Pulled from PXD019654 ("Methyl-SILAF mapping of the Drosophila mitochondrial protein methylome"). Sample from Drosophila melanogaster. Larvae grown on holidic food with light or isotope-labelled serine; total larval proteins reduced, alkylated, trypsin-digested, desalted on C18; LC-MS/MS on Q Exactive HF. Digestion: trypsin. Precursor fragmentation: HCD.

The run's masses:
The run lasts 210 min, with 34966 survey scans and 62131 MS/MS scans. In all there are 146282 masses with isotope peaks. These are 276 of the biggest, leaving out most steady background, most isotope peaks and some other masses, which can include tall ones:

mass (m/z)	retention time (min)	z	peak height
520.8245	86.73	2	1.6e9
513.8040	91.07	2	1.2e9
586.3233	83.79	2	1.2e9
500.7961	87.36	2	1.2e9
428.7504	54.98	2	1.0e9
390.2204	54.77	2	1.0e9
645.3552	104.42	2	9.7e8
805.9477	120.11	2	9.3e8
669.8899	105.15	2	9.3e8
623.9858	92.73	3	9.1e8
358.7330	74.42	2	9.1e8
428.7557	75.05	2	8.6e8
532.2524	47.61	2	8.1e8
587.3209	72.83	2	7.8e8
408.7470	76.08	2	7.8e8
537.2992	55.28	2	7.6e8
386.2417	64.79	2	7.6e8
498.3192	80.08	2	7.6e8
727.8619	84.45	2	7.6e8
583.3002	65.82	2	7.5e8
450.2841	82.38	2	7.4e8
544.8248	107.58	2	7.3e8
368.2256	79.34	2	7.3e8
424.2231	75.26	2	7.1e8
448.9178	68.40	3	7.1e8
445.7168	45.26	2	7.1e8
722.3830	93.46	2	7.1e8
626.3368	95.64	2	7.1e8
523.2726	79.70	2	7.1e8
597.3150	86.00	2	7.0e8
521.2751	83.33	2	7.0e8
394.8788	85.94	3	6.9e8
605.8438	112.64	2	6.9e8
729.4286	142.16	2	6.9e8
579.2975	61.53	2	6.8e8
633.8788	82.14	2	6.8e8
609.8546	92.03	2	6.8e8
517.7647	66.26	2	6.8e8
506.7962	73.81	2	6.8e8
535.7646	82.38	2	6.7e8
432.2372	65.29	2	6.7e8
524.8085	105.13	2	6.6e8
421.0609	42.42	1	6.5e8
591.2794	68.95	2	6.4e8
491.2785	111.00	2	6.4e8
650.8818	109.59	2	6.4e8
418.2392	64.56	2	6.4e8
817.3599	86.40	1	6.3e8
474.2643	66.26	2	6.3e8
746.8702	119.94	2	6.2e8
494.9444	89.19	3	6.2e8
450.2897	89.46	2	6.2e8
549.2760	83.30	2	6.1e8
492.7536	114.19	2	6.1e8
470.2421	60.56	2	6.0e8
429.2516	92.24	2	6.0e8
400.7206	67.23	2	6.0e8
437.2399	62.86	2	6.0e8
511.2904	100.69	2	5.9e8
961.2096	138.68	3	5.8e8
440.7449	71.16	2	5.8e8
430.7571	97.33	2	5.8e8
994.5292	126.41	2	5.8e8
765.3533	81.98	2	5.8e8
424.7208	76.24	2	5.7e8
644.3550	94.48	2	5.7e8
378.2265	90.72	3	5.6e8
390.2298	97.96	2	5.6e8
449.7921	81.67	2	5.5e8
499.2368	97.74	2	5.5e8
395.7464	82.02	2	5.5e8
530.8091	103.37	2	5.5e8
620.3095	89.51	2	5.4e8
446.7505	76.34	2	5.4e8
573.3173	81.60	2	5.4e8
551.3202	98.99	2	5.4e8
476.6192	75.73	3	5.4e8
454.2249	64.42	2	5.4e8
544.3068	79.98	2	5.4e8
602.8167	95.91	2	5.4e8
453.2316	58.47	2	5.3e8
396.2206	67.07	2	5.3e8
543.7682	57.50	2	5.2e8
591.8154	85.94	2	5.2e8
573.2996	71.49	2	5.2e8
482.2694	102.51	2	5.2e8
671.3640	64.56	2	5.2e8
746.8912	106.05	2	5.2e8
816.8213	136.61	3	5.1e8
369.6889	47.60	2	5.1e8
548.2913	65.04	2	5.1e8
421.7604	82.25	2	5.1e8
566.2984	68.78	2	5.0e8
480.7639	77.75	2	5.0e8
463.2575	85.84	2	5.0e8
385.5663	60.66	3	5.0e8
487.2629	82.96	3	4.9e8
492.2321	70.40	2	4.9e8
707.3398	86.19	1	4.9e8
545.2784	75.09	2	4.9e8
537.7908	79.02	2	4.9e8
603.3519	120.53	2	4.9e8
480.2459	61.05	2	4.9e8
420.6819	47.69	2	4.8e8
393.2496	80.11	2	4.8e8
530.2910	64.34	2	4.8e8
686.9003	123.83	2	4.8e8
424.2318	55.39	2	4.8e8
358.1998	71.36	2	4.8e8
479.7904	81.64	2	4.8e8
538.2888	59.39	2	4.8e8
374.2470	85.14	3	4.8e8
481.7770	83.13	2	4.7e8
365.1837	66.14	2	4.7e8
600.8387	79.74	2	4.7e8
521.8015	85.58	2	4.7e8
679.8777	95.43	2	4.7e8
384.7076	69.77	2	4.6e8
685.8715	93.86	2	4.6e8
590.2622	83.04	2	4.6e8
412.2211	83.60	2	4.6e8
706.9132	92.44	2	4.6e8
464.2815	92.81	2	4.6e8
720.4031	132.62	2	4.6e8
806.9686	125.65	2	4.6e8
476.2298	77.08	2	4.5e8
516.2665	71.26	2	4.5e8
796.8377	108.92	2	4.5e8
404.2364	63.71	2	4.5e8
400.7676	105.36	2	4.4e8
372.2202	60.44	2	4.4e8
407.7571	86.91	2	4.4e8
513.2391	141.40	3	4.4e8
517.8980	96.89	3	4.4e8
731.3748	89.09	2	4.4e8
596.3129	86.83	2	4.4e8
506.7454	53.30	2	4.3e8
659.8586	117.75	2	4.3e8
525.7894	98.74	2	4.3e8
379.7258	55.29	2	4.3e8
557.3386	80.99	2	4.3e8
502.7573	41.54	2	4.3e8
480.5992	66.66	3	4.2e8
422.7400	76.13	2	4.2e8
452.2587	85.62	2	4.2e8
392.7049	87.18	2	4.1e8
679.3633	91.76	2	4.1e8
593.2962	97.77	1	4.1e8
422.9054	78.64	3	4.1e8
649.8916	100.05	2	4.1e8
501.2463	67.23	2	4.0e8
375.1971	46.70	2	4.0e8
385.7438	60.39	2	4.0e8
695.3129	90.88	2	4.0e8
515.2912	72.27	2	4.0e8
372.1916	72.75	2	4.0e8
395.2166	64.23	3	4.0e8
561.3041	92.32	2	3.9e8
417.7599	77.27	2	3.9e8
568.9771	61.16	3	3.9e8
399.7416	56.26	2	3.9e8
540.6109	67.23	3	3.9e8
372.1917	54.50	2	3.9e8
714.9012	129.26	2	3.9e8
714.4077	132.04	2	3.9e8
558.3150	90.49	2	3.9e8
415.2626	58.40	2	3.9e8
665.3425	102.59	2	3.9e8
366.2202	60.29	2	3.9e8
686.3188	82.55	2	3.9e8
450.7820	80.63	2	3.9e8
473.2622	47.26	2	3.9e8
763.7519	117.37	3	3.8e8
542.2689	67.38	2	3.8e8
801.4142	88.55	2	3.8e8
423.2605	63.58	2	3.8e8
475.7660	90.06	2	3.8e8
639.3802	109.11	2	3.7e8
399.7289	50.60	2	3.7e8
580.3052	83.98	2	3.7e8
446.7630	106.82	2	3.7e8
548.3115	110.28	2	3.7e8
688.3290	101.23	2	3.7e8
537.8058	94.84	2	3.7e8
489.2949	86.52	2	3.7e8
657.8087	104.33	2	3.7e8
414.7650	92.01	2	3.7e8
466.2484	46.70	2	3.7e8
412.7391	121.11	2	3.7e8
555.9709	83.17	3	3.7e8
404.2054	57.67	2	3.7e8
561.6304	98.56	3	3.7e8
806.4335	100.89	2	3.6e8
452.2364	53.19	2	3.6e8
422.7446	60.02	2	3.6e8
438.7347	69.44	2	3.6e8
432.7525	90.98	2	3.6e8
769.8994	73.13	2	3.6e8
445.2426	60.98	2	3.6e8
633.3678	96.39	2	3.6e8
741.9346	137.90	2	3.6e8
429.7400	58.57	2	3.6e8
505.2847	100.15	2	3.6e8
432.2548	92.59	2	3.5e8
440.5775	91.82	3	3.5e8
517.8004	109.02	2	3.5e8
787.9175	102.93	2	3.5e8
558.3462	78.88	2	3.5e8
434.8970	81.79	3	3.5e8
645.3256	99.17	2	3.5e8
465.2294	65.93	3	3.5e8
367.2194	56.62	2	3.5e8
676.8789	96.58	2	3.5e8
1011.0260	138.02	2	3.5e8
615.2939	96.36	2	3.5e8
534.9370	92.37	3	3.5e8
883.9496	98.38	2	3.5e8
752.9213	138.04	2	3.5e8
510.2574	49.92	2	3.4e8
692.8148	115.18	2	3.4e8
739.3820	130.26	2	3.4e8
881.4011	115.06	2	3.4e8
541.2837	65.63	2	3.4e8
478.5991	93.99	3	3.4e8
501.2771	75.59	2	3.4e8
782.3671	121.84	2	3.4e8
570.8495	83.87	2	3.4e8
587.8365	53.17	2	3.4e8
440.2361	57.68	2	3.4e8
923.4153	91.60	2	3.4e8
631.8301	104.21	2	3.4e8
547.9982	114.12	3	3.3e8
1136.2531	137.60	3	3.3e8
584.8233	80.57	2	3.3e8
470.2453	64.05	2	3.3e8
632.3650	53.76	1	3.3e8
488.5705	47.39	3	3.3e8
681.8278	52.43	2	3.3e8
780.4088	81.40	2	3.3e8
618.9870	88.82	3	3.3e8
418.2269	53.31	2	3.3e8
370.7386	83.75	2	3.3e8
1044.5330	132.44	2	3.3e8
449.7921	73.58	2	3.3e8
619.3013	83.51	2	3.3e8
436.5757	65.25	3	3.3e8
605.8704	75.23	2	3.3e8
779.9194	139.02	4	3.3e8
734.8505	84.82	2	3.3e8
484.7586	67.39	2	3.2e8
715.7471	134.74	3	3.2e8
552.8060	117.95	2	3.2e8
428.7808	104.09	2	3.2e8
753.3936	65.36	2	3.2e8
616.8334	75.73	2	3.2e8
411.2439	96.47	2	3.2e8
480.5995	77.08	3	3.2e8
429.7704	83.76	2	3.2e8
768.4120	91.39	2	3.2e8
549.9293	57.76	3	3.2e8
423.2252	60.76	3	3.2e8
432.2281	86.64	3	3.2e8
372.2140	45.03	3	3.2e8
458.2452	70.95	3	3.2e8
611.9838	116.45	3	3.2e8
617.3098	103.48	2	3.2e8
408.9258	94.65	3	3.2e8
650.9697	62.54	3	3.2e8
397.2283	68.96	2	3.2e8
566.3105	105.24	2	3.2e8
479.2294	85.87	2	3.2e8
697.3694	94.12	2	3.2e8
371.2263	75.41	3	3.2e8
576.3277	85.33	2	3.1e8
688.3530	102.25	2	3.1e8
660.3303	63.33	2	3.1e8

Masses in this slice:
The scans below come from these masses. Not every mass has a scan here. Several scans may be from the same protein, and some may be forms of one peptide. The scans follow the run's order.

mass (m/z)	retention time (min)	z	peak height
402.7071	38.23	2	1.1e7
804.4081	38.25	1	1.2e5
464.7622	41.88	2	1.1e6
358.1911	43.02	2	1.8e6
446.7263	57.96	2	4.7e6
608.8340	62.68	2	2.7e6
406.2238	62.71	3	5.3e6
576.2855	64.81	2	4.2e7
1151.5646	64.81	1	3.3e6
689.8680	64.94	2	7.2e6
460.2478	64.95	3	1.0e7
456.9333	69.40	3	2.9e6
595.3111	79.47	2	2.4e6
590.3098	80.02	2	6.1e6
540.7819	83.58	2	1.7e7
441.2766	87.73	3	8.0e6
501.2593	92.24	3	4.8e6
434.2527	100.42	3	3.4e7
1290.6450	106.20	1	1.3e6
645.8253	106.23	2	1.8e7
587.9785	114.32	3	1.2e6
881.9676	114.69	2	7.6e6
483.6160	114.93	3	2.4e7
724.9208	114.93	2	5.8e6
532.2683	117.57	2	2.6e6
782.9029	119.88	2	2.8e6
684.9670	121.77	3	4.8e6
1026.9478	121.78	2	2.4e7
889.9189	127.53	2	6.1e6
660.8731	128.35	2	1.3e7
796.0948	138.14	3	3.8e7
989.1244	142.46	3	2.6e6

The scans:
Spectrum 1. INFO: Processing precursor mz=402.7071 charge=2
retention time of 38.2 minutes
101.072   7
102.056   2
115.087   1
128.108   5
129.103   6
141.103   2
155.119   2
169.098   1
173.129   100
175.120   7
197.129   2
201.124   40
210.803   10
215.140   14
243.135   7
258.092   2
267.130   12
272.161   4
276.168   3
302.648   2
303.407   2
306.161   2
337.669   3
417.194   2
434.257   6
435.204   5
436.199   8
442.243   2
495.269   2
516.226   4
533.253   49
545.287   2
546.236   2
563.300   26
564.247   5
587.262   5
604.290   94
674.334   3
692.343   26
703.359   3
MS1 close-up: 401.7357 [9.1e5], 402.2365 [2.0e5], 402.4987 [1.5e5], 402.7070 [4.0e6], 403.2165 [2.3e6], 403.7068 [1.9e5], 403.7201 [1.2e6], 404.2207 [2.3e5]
Assignments: y1 = 175.120, y2 = 276.168, y3 = 436.199, y4 = 533.253, y4²⁺ = 267.130, y5 = 604.290, y5²⁺ = 302.648, y6 = 703.359, b2 = 201.124, b3 = 272.161, y4-NH3 = 516.226, y5-NH3 = 587.262, a2 = 173.129, int AP-CO = 141.103, int AP = 169.098, int PC[Carbamidomethyl] = 258.092
Match: TVAPC[Carbamidomethyl]TR - very high, 99%
From: FI02892p (Marc, A1Z803)

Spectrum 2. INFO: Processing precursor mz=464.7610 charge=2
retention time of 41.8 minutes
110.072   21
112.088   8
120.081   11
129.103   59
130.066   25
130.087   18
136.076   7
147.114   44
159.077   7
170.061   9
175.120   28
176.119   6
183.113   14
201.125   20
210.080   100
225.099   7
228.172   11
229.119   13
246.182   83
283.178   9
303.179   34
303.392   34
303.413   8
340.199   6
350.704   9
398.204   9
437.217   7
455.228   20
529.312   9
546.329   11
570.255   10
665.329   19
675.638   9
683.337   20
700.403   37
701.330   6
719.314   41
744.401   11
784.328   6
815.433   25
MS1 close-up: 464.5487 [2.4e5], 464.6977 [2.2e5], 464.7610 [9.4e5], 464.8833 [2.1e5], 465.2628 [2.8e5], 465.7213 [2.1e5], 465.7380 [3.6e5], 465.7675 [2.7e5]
Assignments: y1 = 147.114, y2 = 246.182, y5 = 546.329, y7 = 700.403, y7²⁺ = 350.704, y8 = 815.433, b2 = 229.119, b7 = 683.337, y1-H2O = 129.103, y1-NH3 = 130.087, y2-H2O = 228.172, b7-H2O = 665.329, a2 = 201.125, int PGK = 283.178, int GPGK = 340.199, int PGKD = 398.204
Match: LDGPGKDVK - very high, 99%
From: FI02892p (Marc, A1Z803)

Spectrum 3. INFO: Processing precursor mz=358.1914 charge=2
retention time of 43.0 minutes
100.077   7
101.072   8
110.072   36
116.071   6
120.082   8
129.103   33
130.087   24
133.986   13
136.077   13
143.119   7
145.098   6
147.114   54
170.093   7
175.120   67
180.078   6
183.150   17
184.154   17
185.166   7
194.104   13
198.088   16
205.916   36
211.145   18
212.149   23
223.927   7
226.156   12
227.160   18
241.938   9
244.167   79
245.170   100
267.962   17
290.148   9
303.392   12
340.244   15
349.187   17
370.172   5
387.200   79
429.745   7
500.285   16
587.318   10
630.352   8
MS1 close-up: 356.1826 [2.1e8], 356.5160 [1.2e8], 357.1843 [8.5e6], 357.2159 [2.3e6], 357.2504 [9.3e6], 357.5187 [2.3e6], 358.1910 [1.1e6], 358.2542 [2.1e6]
Assignments: y1 = 147.114, y5 = 500.285, y6 = 587.318, y1-H2O = 129.103, y1-NH3 = 130.087, b2-H2O = 198.088, a1 = 101.072, parent-H2O²⁺ = 349.187
Match: QSAPGQK - high, 95%
From: Rhea, isoform B (rhea, Q9VSL8)

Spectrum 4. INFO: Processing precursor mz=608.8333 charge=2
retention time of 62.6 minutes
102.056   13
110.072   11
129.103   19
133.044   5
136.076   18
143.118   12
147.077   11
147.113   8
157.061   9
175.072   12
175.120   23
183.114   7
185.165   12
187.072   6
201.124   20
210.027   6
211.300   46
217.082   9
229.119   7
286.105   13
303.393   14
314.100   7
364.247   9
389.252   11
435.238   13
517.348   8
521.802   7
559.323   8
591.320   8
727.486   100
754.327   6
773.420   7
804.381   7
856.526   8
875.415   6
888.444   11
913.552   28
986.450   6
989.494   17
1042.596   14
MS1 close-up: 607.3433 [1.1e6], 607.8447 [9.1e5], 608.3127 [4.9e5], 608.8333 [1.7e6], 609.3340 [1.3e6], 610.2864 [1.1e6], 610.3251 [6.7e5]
Assignments: y1 = 175.120, y3 = 389.252, y4 = 517.348, y6 = 727.486, y6²⁺ = 364.247, y7 = 856.526, y8 = 913.552, y9 = 1042.596, y9²⁺ = 521.802, b2 = 175.072, b2-H2O = 157.061, b3-H2O = 286.105, a2 = 147.077, int EG = 187.072, int SE = 217.082, Imm-E = 102.056
Match: SSEGEPLKTLR - very high, 99%
From: FI02892p (Marc, A1Z803)

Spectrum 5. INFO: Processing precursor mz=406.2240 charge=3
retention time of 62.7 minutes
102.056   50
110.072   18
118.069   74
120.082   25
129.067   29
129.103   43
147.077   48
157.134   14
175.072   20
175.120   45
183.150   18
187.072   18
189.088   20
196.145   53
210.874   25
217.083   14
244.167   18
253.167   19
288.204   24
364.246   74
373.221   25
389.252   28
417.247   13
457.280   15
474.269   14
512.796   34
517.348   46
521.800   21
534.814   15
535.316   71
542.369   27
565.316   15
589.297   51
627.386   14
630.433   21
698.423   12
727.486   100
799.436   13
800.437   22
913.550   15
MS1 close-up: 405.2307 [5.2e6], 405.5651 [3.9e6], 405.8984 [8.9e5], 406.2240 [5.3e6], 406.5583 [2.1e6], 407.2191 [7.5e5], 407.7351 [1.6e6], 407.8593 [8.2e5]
Same neutral mass as scan 4, in a different charge state and at about the same time. Shared peaks include scan 4's b2, y1, y3, y4, y6, y6²⁺, y8 and y9²⁺.
Assignments: y1 = 175.120, y2 = 288.204, y3 = 389.252, y4 = 517.348, y5 = 630.433, y6 = 727.486, y6²⁺ = 364.246, y8 = 913.550, y8²⁺ = 457.280, y9²⁺ = 521.800, y10²⁺ = 565.316, b2 = 175.072, y9-H2O²⁺ = 512.796, a2 = 147.077, int EG = 187.072, int SE-CO = 189.088, int SE = 217.083, Imm-E = 102.056
Match: SSEGEPLKTLR - very high, 99%
From: FI02892p (Marc, A1Z803)

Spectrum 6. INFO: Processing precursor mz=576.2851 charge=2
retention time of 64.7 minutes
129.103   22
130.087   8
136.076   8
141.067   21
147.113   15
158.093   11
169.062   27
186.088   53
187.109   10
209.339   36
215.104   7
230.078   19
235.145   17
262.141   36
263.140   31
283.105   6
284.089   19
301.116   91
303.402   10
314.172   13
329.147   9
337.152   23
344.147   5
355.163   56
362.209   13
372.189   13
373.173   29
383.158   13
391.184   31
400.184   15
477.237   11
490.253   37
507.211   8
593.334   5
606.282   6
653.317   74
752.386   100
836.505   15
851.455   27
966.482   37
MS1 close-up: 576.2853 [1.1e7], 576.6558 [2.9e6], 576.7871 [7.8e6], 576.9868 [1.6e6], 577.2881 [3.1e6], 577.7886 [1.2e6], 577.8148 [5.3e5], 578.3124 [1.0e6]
Assignments: y1 = 147.113, y2 = 262.141, y3 = 391.184, y4 = 490.253, y5 = 653.317, y6 = 752.386, y7 = 851.455, y8 = 966.482, b2 = 186.088, b3 = 301.116, b4 = 400.184, y1-H2O = 129.103, y1-NH3 = 130.087, y3-H2O = 373.173, b2-NH3 = 169.062, b3-H2O = 283.105, b3-NH3 = 284.089, b4-NH3 = 383.158, a2 = 158.093, a4 = 372.189, int DV-CO = 187.109, int DV = 215.104, int ND = 230.078, int VY-CO = 235.145, int VY = 263.140, int DVV = 314.172, int NDV = 329.147, int VED = 344.147, int VVY = 362.209, int DVVY = 477.237, int YVED = 507.211, Imm-Y = 136.076
Match: ANDVVYVEDK - very high, 99%
From: FI02892p (Marc, A1Z803)

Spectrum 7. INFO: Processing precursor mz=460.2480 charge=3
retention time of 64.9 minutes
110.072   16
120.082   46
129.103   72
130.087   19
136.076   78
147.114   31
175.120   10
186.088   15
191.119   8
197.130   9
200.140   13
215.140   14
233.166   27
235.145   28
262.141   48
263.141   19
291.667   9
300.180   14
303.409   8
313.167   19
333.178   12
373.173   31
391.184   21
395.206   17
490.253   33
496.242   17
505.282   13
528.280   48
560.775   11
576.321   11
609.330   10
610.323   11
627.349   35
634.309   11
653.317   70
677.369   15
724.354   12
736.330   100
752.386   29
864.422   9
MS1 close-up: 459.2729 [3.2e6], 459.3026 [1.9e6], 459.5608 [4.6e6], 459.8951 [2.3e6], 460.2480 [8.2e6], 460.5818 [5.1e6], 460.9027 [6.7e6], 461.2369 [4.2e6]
Relative to scan 6, this peptide measures about 227.17 Da heavier. The peaks in common include scan 6's y1, y2, y3, y4, y5 and y6. Shifted by that mass: scan 6's b3 to 528.280 (b5 here), b4 to 627.349 (b6 here).
Assignments: y1 = 147.114, y2 = 262.141, y3 = 391.184, y4 = 490.253, y5 = 653.317, y6 = 752.386, b5 = 528.280, b6 = 627.349, y1-H2O = 129.103, y1-NH3 = 130.087, y3-H2O = 373.173, b6-NH3 = 610.323, int AN = 186.088, int KA = 200.140, int VY-CO = 235.145, int VY = 263.141, Imm-Y = 136.076
Match: VKANDVVYVEDK - very high, 99%
From: FI02892p (Marc, A1Z803)
Likely interfering peptide: HKNC[Carbamidomethyl]LDLYADK (3+, m/z 459.56): y3 = 333.178, y4 = 496.242, y5 = 609.330, y6 = 724.354

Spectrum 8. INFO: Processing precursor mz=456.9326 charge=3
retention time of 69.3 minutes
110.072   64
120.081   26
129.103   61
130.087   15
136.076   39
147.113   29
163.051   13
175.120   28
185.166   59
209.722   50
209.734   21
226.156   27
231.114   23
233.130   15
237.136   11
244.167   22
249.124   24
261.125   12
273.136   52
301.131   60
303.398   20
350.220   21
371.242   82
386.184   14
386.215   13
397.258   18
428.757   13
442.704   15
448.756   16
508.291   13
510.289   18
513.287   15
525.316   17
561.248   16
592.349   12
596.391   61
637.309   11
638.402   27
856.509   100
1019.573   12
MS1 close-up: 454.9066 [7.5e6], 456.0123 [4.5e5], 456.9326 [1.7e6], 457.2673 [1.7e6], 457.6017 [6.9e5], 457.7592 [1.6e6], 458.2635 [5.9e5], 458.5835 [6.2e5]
Assignments: y1 = 175.120, y3 = 371.242, y5 = 596.391, y7 = 856.509, y7²⁺ = 428.757, y8 = 1019.573, y8²⁺ = 510.289, y9³⁺ = 386.215, b3 = 350.220, b4 = 513.287, a2 = 185.166, int PK = 226.156, int YP-CO = 233.130, int VH = 237.136, int YP = 261.125, int HY-CO = 273.136, int HY = 301.131, int HYPY = 561.248, Imm-H = 110.072, Imm-Y = 136.076
Match: LVHYPYPKPVR - very high, 99%
From: FI02892p (Marc, A1Z803)

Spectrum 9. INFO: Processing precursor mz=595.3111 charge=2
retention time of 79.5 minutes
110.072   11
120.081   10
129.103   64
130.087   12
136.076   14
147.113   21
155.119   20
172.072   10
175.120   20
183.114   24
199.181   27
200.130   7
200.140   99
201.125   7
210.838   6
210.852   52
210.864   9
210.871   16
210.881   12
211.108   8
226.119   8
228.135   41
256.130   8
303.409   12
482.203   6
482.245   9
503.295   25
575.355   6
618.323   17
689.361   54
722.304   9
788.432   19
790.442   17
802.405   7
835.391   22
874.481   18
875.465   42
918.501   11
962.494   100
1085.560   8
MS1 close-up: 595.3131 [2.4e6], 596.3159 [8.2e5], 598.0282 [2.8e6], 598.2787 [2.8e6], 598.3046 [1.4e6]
Assignments: y1 = 175.120, y4 = 503.295, y5 = 618.323, y6 = 689.361, y7 = 788.432, y8 = 875.465, y9 = 962.494, b2 = 228.135, b2-NH3 = 211.108, a2 = 200.140, int LS-H2O = 183.114, int LS = 201.125
Match: NLSSVADLNTR - high, 90%
From: FI02892p (Marc, A1Z803)

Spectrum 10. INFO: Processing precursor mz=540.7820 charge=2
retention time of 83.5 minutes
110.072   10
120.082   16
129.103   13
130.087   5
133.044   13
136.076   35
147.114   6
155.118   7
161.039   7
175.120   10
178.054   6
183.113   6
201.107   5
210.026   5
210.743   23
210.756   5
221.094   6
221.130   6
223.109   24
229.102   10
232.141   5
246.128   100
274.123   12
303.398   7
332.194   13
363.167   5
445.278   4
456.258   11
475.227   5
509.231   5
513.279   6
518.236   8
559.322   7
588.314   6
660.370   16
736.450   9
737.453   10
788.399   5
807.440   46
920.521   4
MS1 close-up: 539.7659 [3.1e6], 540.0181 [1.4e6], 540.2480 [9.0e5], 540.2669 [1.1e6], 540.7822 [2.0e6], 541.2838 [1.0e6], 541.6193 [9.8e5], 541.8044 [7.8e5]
Assignments: y1 = 147.114, y3 = 332.194, y4 = 445.278, y5 = 559.322, y6 = 660.370, y7 = 807.440, y8 = 920.521, b2 = 274.123, y1-H2O = 129.103, y1-NH3 = 130.087, a1 = 133.044, a2 = 246.128, int FTN = 363.167, Imm-F = 120.082
Match: C[Carbamidomethyl]IFTNINAK - very high, 99%
From: FI02892p (Marc, A1Z803)

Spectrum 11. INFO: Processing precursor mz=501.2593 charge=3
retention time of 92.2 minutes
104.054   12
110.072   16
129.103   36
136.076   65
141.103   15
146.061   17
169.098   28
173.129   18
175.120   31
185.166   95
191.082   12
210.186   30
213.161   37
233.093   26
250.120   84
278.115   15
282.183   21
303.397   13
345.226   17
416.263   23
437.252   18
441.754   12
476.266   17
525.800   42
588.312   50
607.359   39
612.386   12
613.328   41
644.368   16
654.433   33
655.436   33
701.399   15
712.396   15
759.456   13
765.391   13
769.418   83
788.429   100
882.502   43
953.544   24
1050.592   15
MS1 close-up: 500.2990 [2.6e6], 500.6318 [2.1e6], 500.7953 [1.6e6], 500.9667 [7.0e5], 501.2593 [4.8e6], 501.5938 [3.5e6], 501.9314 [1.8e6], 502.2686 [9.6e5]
Assignments: y1 = 175.120, y3 = 345.226, y4 = 476.266, y5 = 613.328, y6 = 712.396, y7 = 769.418, y8 = 882.502, y8²⁺ = 441.754, y9 = 953.544, y10 = 1050.592, y10²⁺ = 525.800, b2 = 278.115, a2 = 250.120, int PA-CO = 141.103, int PA = 169.098, int PAL = 282.183, Imm-M = 104.054, Imm-H = 110.072, Imm-Y = 136.076
Match: NYSSPALGVHMGLR - very high, 99%
From: FI02892p (Marc, A1Z803)

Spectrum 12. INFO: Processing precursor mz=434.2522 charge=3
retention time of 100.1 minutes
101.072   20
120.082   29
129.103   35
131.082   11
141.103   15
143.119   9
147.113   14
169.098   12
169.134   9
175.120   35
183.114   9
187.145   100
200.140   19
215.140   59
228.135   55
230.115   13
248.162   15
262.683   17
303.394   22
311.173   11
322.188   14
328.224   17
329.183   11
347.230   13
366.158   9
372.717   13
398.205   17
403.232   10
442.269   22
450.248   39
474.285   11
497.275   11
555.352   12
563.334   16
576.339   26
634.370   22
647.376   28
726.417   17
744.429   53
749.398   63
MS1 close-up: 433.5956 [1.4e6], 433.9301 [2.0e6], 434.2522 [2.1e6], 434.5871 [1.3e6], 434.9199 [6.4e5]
Assignments: y1 = 175.120, y2 = 322.188, y3 = 450.248, y4 = 563.334, y5 = 634.370, y6 = 749.398, int NPV = 311.173, Imm-Q = 101.072, Imm-F = 120.082
Match: LKNPVDALQFR - very high, 99%
From: FI02892p (Marc, A1Z803)
Likely interfering peptide: TLLNIPATQVTK (3+, m/z 433.60): y1 = 147.113, b2 = 215.140, y2 = 248.162, b3 = 328.224, y3 = 347.230, b4 = 442.269, b5 = 555.352, y5 = 576.339, y6 = 647.376, y7 = 744.429

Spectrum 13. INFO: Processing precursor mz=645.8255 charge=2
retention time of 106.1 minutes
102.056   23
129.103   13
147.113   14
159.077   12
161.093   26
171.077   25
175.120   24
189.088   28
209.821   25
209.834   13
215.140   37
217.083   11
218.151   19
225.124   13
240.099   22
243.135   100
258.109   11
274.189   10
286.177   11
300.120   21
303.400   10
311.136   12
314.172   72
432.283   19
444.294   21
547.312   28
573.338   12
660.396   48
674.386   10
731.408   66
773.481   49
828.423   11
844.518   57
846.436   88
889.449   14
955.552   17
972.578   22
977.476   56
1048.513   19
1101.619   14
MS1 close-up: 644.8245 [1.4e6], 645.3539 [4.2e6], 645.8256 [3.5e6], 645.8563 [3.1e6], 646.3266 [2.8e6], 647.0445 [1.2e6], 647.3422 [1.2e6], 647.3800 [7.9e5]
Assignments: y1 = 147.113, y2 = 218.151, y9 = 977.476, y10 = 1048.513, b2 = 243.135, b3 = 314.172, y1-H2O = 129.103, b2-H2O = 225.124, a1 = 102.056, a2 = 215.140, a3 = 286.177
Match: EIASLANEMNAK - high, 90%
From: Rhea, isoform B (rhea, Q9VSL8)
Likely interfering peptide: TSEQALLDTIAK (2+, m/z 645.35): b2 = 189.088, y4 = 432.283, y5 = 547.312, y6 = 660.396, y7 = 773.481, y8 = 844.518, y9 = 972.578, y10 = 1101.619

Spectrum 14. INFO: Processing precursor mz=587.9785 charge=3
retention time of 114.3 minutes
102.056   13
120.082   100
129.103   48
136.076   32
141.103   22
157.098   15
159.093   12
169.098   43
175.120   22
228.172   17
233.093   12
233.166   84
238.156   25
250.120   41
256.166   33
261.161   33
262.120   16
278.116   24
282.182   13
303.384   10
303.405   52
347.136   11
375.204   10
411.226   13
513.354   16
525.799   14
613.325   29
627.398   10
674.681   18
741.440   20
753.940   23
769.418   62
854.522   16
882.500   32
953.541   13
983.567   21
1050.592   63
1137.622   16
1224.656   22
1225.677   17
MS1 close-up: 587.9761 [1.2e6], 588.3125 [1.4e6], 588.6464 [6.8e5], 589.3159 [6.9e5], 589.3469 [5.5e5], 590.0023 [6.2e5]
Compared with scan 11, the neutral mass is about 260.16 Da heavier. Recurring here: that scan's y1, y5, y7, y8, y9, y10 and y10²⁺.
Assignments: y1 = 175.120, y5 = 613.325, y7 = 769.418, y8 = 882.500, y9 = 953.541, y10 = 1050.592, y10²⁺ = 525.799, y11 = 1137.622, y12 = 1224.656, b2 = 261.161, b3 = 375.204, a2 = 233.166, int GV-CO = 129.103, int PA-CO = 141.103, int GV = 157.098, int PA = 169.098, int NY-CO = 250.120, int FN = 262.120, int NY = 278.116, int PAL = 282.182, Imm-F = 120.082, Imm-Y = 136.076
Match: LFNYSSPALGVHMGLR - very high, 99%
From: FI02892p (Marc, A1Z803)

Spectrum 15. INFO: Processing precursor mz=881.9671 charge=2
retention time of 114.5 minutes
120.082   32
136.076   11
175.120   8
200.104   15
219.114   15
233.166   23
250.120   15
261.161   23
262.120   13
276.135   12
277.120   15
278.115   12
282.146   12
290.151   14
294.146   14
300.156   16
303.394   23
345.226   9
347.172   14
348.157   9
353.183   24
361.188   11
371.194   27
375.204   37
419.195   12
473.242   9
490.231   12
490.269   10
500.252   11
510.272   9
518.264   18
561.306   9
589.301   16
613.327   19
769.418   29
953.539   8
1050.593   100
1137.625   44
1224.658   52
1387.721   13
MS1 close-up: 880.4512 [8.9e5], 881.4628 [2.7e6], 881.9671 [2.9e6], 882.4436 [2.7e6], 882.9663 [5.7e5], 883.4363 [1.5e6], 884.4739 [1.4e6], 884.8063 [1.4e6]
Assignments: y1 = 175.120, y3 = 345.226, y5 = 613.327, y7 = 769.418, y9 = 953.539, y10 = 1050.593, y11 = 1137.625, y12 = 1224.658, y13 = 1387.721, b2 = 261.161, b3 = 375.204, a2 = 233.166, int NY-CO = 250.120, int FN = 262.120, int NY = 278.115, Imm-F = 120.082, Imm-Y = 136.076
Match: LFNYSSPALGVHMGLR with an M+1 precursor - very high, 99%
From: FI02892p (Marc, A1Z803)

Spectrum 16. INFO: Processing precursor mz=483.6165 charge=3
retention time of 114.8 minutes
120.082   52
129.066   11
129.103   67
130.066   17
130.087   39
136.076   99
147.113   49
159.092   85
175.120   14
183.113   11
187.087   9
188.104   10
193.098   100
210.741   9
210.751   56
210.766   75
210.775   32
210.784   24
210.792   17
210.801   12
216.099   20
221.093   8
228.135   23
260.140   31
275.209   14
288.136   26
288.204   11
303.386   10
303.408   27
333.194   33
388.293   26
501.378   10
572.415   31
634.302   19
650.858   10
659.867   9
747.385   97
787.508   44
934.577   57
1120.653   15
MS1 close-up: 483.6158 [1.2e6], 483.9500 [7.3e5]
Assignments: y1 = 147.113, y2 = 275.209, y3 = 388.293, y4 = 501.378, y5 = 572.415, y7 = 787.508, y8 = 934.577, y9 = 1120.653, b2 = 228.135, y1-H2O = 129.103, y1-NH3 = 130.087, y11-NH3²⁺ = 659.867, Imm-F = 120.082, Imm-W = 159.092
Match: INTWFSQAILKK - very high, 99%
From: FI02892p (Marc, A1Z803)

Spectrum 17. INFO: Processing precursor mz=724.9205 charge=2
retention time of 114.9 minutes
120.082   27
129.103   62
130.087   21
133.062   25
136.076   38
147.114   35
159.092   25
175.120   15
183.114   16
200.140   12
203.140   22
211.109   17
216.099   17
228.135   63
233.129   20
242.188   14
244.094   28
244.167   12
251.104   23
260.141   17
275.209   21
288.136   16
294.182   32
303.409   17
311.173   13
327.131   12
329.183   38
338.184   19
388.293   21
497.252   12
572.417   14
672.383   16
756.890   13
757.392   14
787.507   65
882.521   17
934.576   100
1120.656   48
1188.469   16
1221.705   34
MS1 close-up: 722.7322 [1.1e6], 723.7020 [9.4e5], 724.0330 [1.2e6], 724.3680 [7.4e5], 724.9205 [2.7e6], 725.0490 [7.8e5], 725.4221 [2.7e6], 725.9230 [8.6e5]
The same neutral mass as scan 16, at another charge and at about the same time. Recurring here: that scan's b2, y1, y2, y3, y5, y7, y8 and y9.
Assignments: y1 = 147.114, y2 = 275.209, y3 = 388.293, y5 = 572.417, y7 = 787.507, y8 = 934.576, y9 = 1120.656, y10 = 1221.705, b2 = 228.135, b3 = 329.183, y1-H2O = 129.103, y1-NH3 = 130.087, b2-NH3 = 211.109, b3-H2O = 311.173, b4-H2O = 497.252, a2 = 200.140, int NT = 216.099, int LK = 242.188, int TW-CO = 260.141, int TW = 288.136, Imm-F = 120.082, Imm-W = 159.092
Match: INTWFSQAILKK - very high, 99%
From: FI02892p (Marc, A1Z803)

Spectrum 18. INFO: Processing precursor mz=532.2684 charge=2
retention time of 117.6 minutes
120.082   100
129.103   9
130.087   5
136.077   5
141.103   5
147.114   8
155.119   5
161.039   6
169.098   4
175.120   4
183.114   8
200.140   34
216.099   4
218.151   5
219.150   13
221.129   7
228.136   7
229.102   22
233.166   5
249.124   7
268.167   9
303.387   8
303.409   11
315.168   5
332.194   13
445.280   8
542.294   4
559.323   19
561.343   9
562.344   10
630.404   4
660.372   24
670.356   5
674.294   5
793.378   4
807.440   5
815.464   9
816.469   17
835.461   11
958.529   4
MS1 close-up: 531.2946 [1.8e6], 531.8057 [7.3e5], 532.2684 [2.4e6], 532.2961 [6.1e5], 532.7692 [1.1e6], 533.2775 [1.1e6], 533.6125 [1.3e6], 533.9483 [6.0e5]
Relative to scan 10, this peptide measures about 17.03 Da lighter. Shared peaks include that scan's y1, y3, y4, y5, y6 and y7.
Assignments: y1 = 147.114, y2 = 218.151, y3 = 332.194, y4 = 445.280, y5 = 559.323, y6 = 660.372, y7 = 807.440, y1-H2O = 129.103, y1-NH3 = 130.087, y2-H2O = 200.140, y3-NH3 = 315.168, y5-NH3 = 542.294, a2 = 229.102, int TN = 216.099, int FT-CO = 221.129, int NI = 228.136, int FT = 249.124, Imm-F = 120.082
Match: C[Pyro-carbamidomethyl]IFTNINAK - moderate, 75%
From: FI02892p (Marc, A1Z803), if the peptide is right

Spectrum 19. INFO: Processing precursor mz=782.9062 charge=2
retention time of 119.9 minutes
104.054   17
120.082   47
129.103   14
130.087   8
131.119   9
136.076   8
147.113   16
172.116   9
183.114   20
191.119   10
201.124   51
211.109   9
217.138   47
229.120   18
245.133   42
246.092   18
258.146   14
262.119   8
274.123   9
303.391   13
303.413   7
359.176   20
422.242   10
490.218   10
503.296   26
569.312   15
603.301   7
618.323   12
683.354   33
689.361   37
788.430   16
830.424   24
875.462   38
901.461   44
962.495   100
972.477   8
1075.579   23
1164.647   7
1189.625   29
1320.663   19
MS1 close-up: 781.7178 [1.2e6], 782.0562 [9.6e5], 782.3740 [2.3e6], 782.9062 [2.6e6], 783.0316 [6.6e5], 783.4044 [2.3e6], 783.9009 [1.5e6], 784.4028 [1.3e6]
Relative to scan 9, the neutral mass is about 375.19 Da heavier. Recurring here: that scan's y4, y5, y6, y7, y8 and y9.
Assignments: y4 = 503.296, y5 = 618.323, y6 = 689.361, y7 = 788.430, y8 = 875.462, y9 = 962.495, y10 = 1075.579, y11 = 1189.625, y12 = 1320.663, b2 = 245.133, b4 = 490.218, b5 = 603.301, a2 = 217.138, int LS-H2O = 183.114, int LS = 201.124, int DL = 229.120, int MN = 246.092, int SVA = 258.146, int LMN = 359.176, Imm-M = 104.054
Match: MLMNLSSVADLNTR - high, 90%
From: FI02892p (Marc, A1Z803)

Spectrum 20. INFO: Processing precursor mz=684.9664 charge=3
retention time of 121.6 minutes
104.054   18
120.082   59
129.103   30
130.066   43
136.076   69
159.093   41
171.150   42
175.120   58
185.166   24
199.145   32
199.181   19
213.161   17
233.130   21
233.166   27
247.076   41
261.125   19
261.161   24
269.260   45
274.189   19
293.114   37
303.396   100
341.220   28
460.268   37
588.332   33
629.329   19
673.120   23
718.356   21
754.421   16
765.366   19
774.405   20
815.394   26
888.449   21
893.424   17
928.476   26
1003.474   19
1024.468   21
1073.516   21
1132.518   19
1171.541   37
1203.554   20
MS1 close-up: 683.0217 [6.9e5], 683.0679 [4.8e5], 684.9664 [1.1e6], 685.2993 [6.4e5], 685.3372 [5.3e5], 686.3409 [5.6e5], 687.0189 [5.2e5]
Assignments: y1 = 175.120, y2 = 274.189, y3 = 460.268, y4 = 588.332, y5 = 774.405, y6 = 888.449, y7 = 1003.474, y8 = 1132.518, y9 = 1203.554, b2 = 247.076, Imm-M = 104.054, Imm-Y = 136.076, Imm-W = 159.093
Match: MDVDEPYAEDNWQWVR - very high, 99%
From: FI02892p (Marc, A1Z803)
Likely interfering peptide: VVFMQMNLMEK (2+, m/z 685.34): b2 = 199.145, y6 = 765.366, y7 = 893.424, y8 = 1024.468, y9 = 1171.541

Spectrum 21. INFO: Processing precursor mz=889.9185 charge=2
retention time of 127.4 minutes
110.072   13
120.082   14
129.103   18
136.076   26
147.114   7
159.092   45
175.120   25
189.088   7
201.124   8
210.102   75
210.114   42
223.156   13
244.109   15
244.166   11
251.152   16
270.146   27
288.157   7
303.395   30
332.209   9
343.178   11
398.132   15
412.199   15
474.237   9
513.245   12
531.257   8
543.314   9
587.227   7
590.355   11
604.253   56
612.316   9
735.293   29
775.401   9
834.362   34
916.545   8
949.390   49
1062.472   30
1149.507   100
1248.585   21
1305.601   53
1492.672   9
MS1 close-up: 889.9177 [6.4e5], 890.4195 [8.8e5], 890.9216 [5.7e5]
Assignments: y1 = 175.120, y5 = 604.253, y6 = 735.293, y7 = 834.362, y8 = 949.390, y9 = 1062.472, y10 = 1149.507, y11 = 1248.585, y12 = 1305.601, b2 = 189.088, b3 = 288.157, b4 = 474.237, b5 = 531.257, y5-NH3 = 587.227, b3-H2O = 270.146, b5-H2O = 513.245, b6-H2O = 612.316, int SI = 201.124, int WG = 244.109, int VWG = 343.178, Imm-W = 159.092
Match: TSVWGVSIDVMPC[Carbamidomethyl]GDR - very high, 99%
From: FI02892p (Marc, A1Z803)

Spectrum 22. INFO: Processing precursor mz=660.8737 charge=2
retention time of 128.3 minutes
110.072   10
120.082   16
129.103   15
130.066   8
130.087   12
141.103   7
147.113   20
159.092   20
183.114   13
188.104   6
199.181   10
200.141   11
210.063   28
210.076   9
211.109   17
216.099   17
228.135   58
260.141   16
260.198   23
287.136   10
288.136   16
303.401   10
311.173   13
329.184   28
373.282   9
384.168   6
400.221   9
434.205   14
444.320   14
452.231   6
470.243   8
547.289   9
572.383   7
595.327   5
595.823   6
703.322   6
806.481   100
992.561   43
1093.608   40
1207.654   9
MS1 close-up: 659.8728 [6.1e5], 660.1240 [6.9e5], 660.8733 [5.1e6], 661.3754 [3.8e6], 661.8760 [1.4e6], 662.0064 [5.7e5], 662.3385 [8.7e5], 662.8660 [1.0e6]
Against scan 17, the neutral mass is about 128.09 Da lighter. The peaks in common include that scan's b2, b3 and y1. Moved by the same mass: that scan's y3 to 260.198 (y2 here), y5 to 444.320 (y4 here), y8 to 806.481 (y7 here), y9 to 992.561 (y8 here), y10 to 1093.608 (y9 here).
Assignments: y1 = 147.113, y2 = 260.198, y3 = 373.282, y4 = 444.320, y5 = 572.383, y7 = 806.481, y8 = 992.561, y9 = 1093.608, y10 = 1207.654, b2 = 228.135, b3 = 329.184, y1-H2O = 129.103, y1-NH3 = 130.087, y10-H2O²⁺ = 595.327, y10-NH3²⁺ = 595.823, b2-NH3 = 211.109, b3-H2O = 311.173, a2 = 200.141, int NT-CO = 188.104, int NT = 216.099, int TW-CO = 260.141, int SQA = 287.136, int TW = 288.136, int SQAI = 400.221, int FSQA = 434.205, Imm-F = 120.082, Imm-W = 159.092
Match: INTWFSQAILK - very high, 99%
From: FI02892p (Marc, A1Z803)

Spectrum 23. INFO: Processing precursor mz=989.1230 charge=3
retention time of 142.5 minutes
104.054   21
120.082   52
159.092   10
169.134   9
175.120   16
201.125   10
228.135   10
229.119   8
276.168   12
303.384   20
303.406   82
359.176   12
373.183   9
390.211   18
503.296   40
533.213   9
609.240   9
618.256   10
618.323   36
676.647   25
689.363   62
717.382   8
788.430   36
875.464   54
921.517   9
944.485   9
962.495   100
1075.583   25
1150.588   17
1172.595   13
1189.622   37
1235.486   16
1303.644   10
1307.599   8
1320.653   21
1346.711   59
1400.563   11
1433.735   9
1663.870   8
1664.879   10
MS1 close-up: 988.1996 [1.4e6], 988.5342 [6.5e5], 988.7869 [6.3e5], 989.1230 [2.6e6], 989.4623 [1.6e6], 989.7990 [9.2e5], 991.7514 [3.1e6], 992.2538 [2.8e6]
Assignments: y1 = 175.120, y2 = 276.168, y3 = 390.211, y4 = 503.296, y5 = 618.323, y6 = 689.363, y7 = 788.430, y8 = 875.464, y9 = 962.495, y10 = 1075.583, y11 = 1189.622, y12 = 1320.653, y13²⁺ = 717.382, b13 = 1400.563, y3-NH3 = 373.183, y9-H2O = 944.485, y11-NH3 = 1172.595, y12-NH3 = 1303.644, b12-H2O = 1235.486, int LS = 201.125, int NL = 228.135, int DL = 229.119, int LMN = 359.176, Imm-M = 104.054, Imm-F = 120.082
Match: QEDSGTFNDATSFMLMNLSSVADLNTR with an M+1 precursor - very high, 99%
From: FI02892p (Marc, A1Z803)

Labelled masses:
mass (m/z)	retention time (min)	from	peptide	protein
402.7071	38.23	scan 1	TVAPC[Carbamidomethyl]TR	Marc
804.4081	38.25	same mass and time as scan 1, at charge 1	TVAPC[Carbamidomethyl]TR	Marc
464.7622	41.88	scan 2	LDGPGKDVK	Marc
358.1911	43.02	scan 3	QSAPGQK	rhea
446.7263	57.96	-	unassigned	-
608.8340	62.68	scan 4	SSEGEPLKTLR	Marc
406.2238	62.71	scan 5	SSEGEPLKTLR	Marc
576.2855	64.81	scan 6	ANDVVYVEDK	Marc
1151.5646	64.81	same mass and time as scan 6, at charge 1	ANDVVYVEDK	Marc
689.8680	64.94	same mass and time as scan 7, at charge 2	VKANDVVYVEDK	Marc
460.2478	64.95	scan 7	VKANDVVYVEDK	Marc
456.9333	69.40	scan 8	LVHYPYPKPVR	Marc
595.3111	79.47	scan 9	NLSSVADLNTR	Marc
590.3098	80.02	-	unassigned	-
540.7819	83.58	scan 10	C[Carbamidomethyl]IFTNINAK	Marc
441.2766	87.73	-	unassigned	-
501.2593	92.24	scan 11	NYSSPALGVHMGLR	Marc
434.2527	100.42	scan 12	LKNPVDALQFR	Marc
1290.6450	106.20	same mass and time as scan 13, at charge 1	EIASLANEMNAK	rhea
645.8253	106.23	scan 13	EIASLANEMNAK	rhea
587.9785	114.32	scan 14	LFNYSSPALGVHMGLR	Marc
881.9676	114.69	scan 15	LFNYSSPALGVHMGLR with an M+1 precursor	Marc
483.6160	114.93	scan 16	INTWFSQAILKK	Marc
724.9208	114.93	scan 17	INTWFSQAILKK	Marc
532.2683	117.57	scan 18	C[Pyro-carbamidomethyl]IFTNINAK (uncertain)	Marc, if the peptide is right
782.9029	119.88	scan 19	MLMNLSSVADLNTR	Marc
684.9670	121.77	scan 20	MDVDEPYAEDNWQWVR	Marc
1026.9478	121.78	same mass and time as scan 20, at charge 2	MDVDEPYAEDNWQWVR	Marc
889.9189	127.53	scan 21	TSVWGVSIDVMPC[Carbamidomethyl]GDR	Marc
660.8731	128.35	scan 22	INTWFSQAILK	Marc
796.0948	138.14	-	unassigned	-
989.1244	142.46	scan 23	QEDSGTFNDATSFMLMNLSSVADLNTR with an M+1 precursor	Marc

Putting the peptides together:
- Scans 1, 2, 4, 5, 6, 7, 8, 9, 10, 11, 12, 14, 15, 16, 17, 19, 20, 21, 22 and 23: 17 peptides of FI02892p (Marc, A1Z803). These scans cover residues 141-177, 183-193, 207-244, 251-266, 275-290, 295-305, 309-324 and 329-340 of its 340 residues. Scan 18 may belong here too.
- Scans 3 and 13: 2 peptides of Rhea, isoform B (rhea, Q9VSL8). These scans cover residues 1365-1371 and 1873-1884 of its 2836 residues.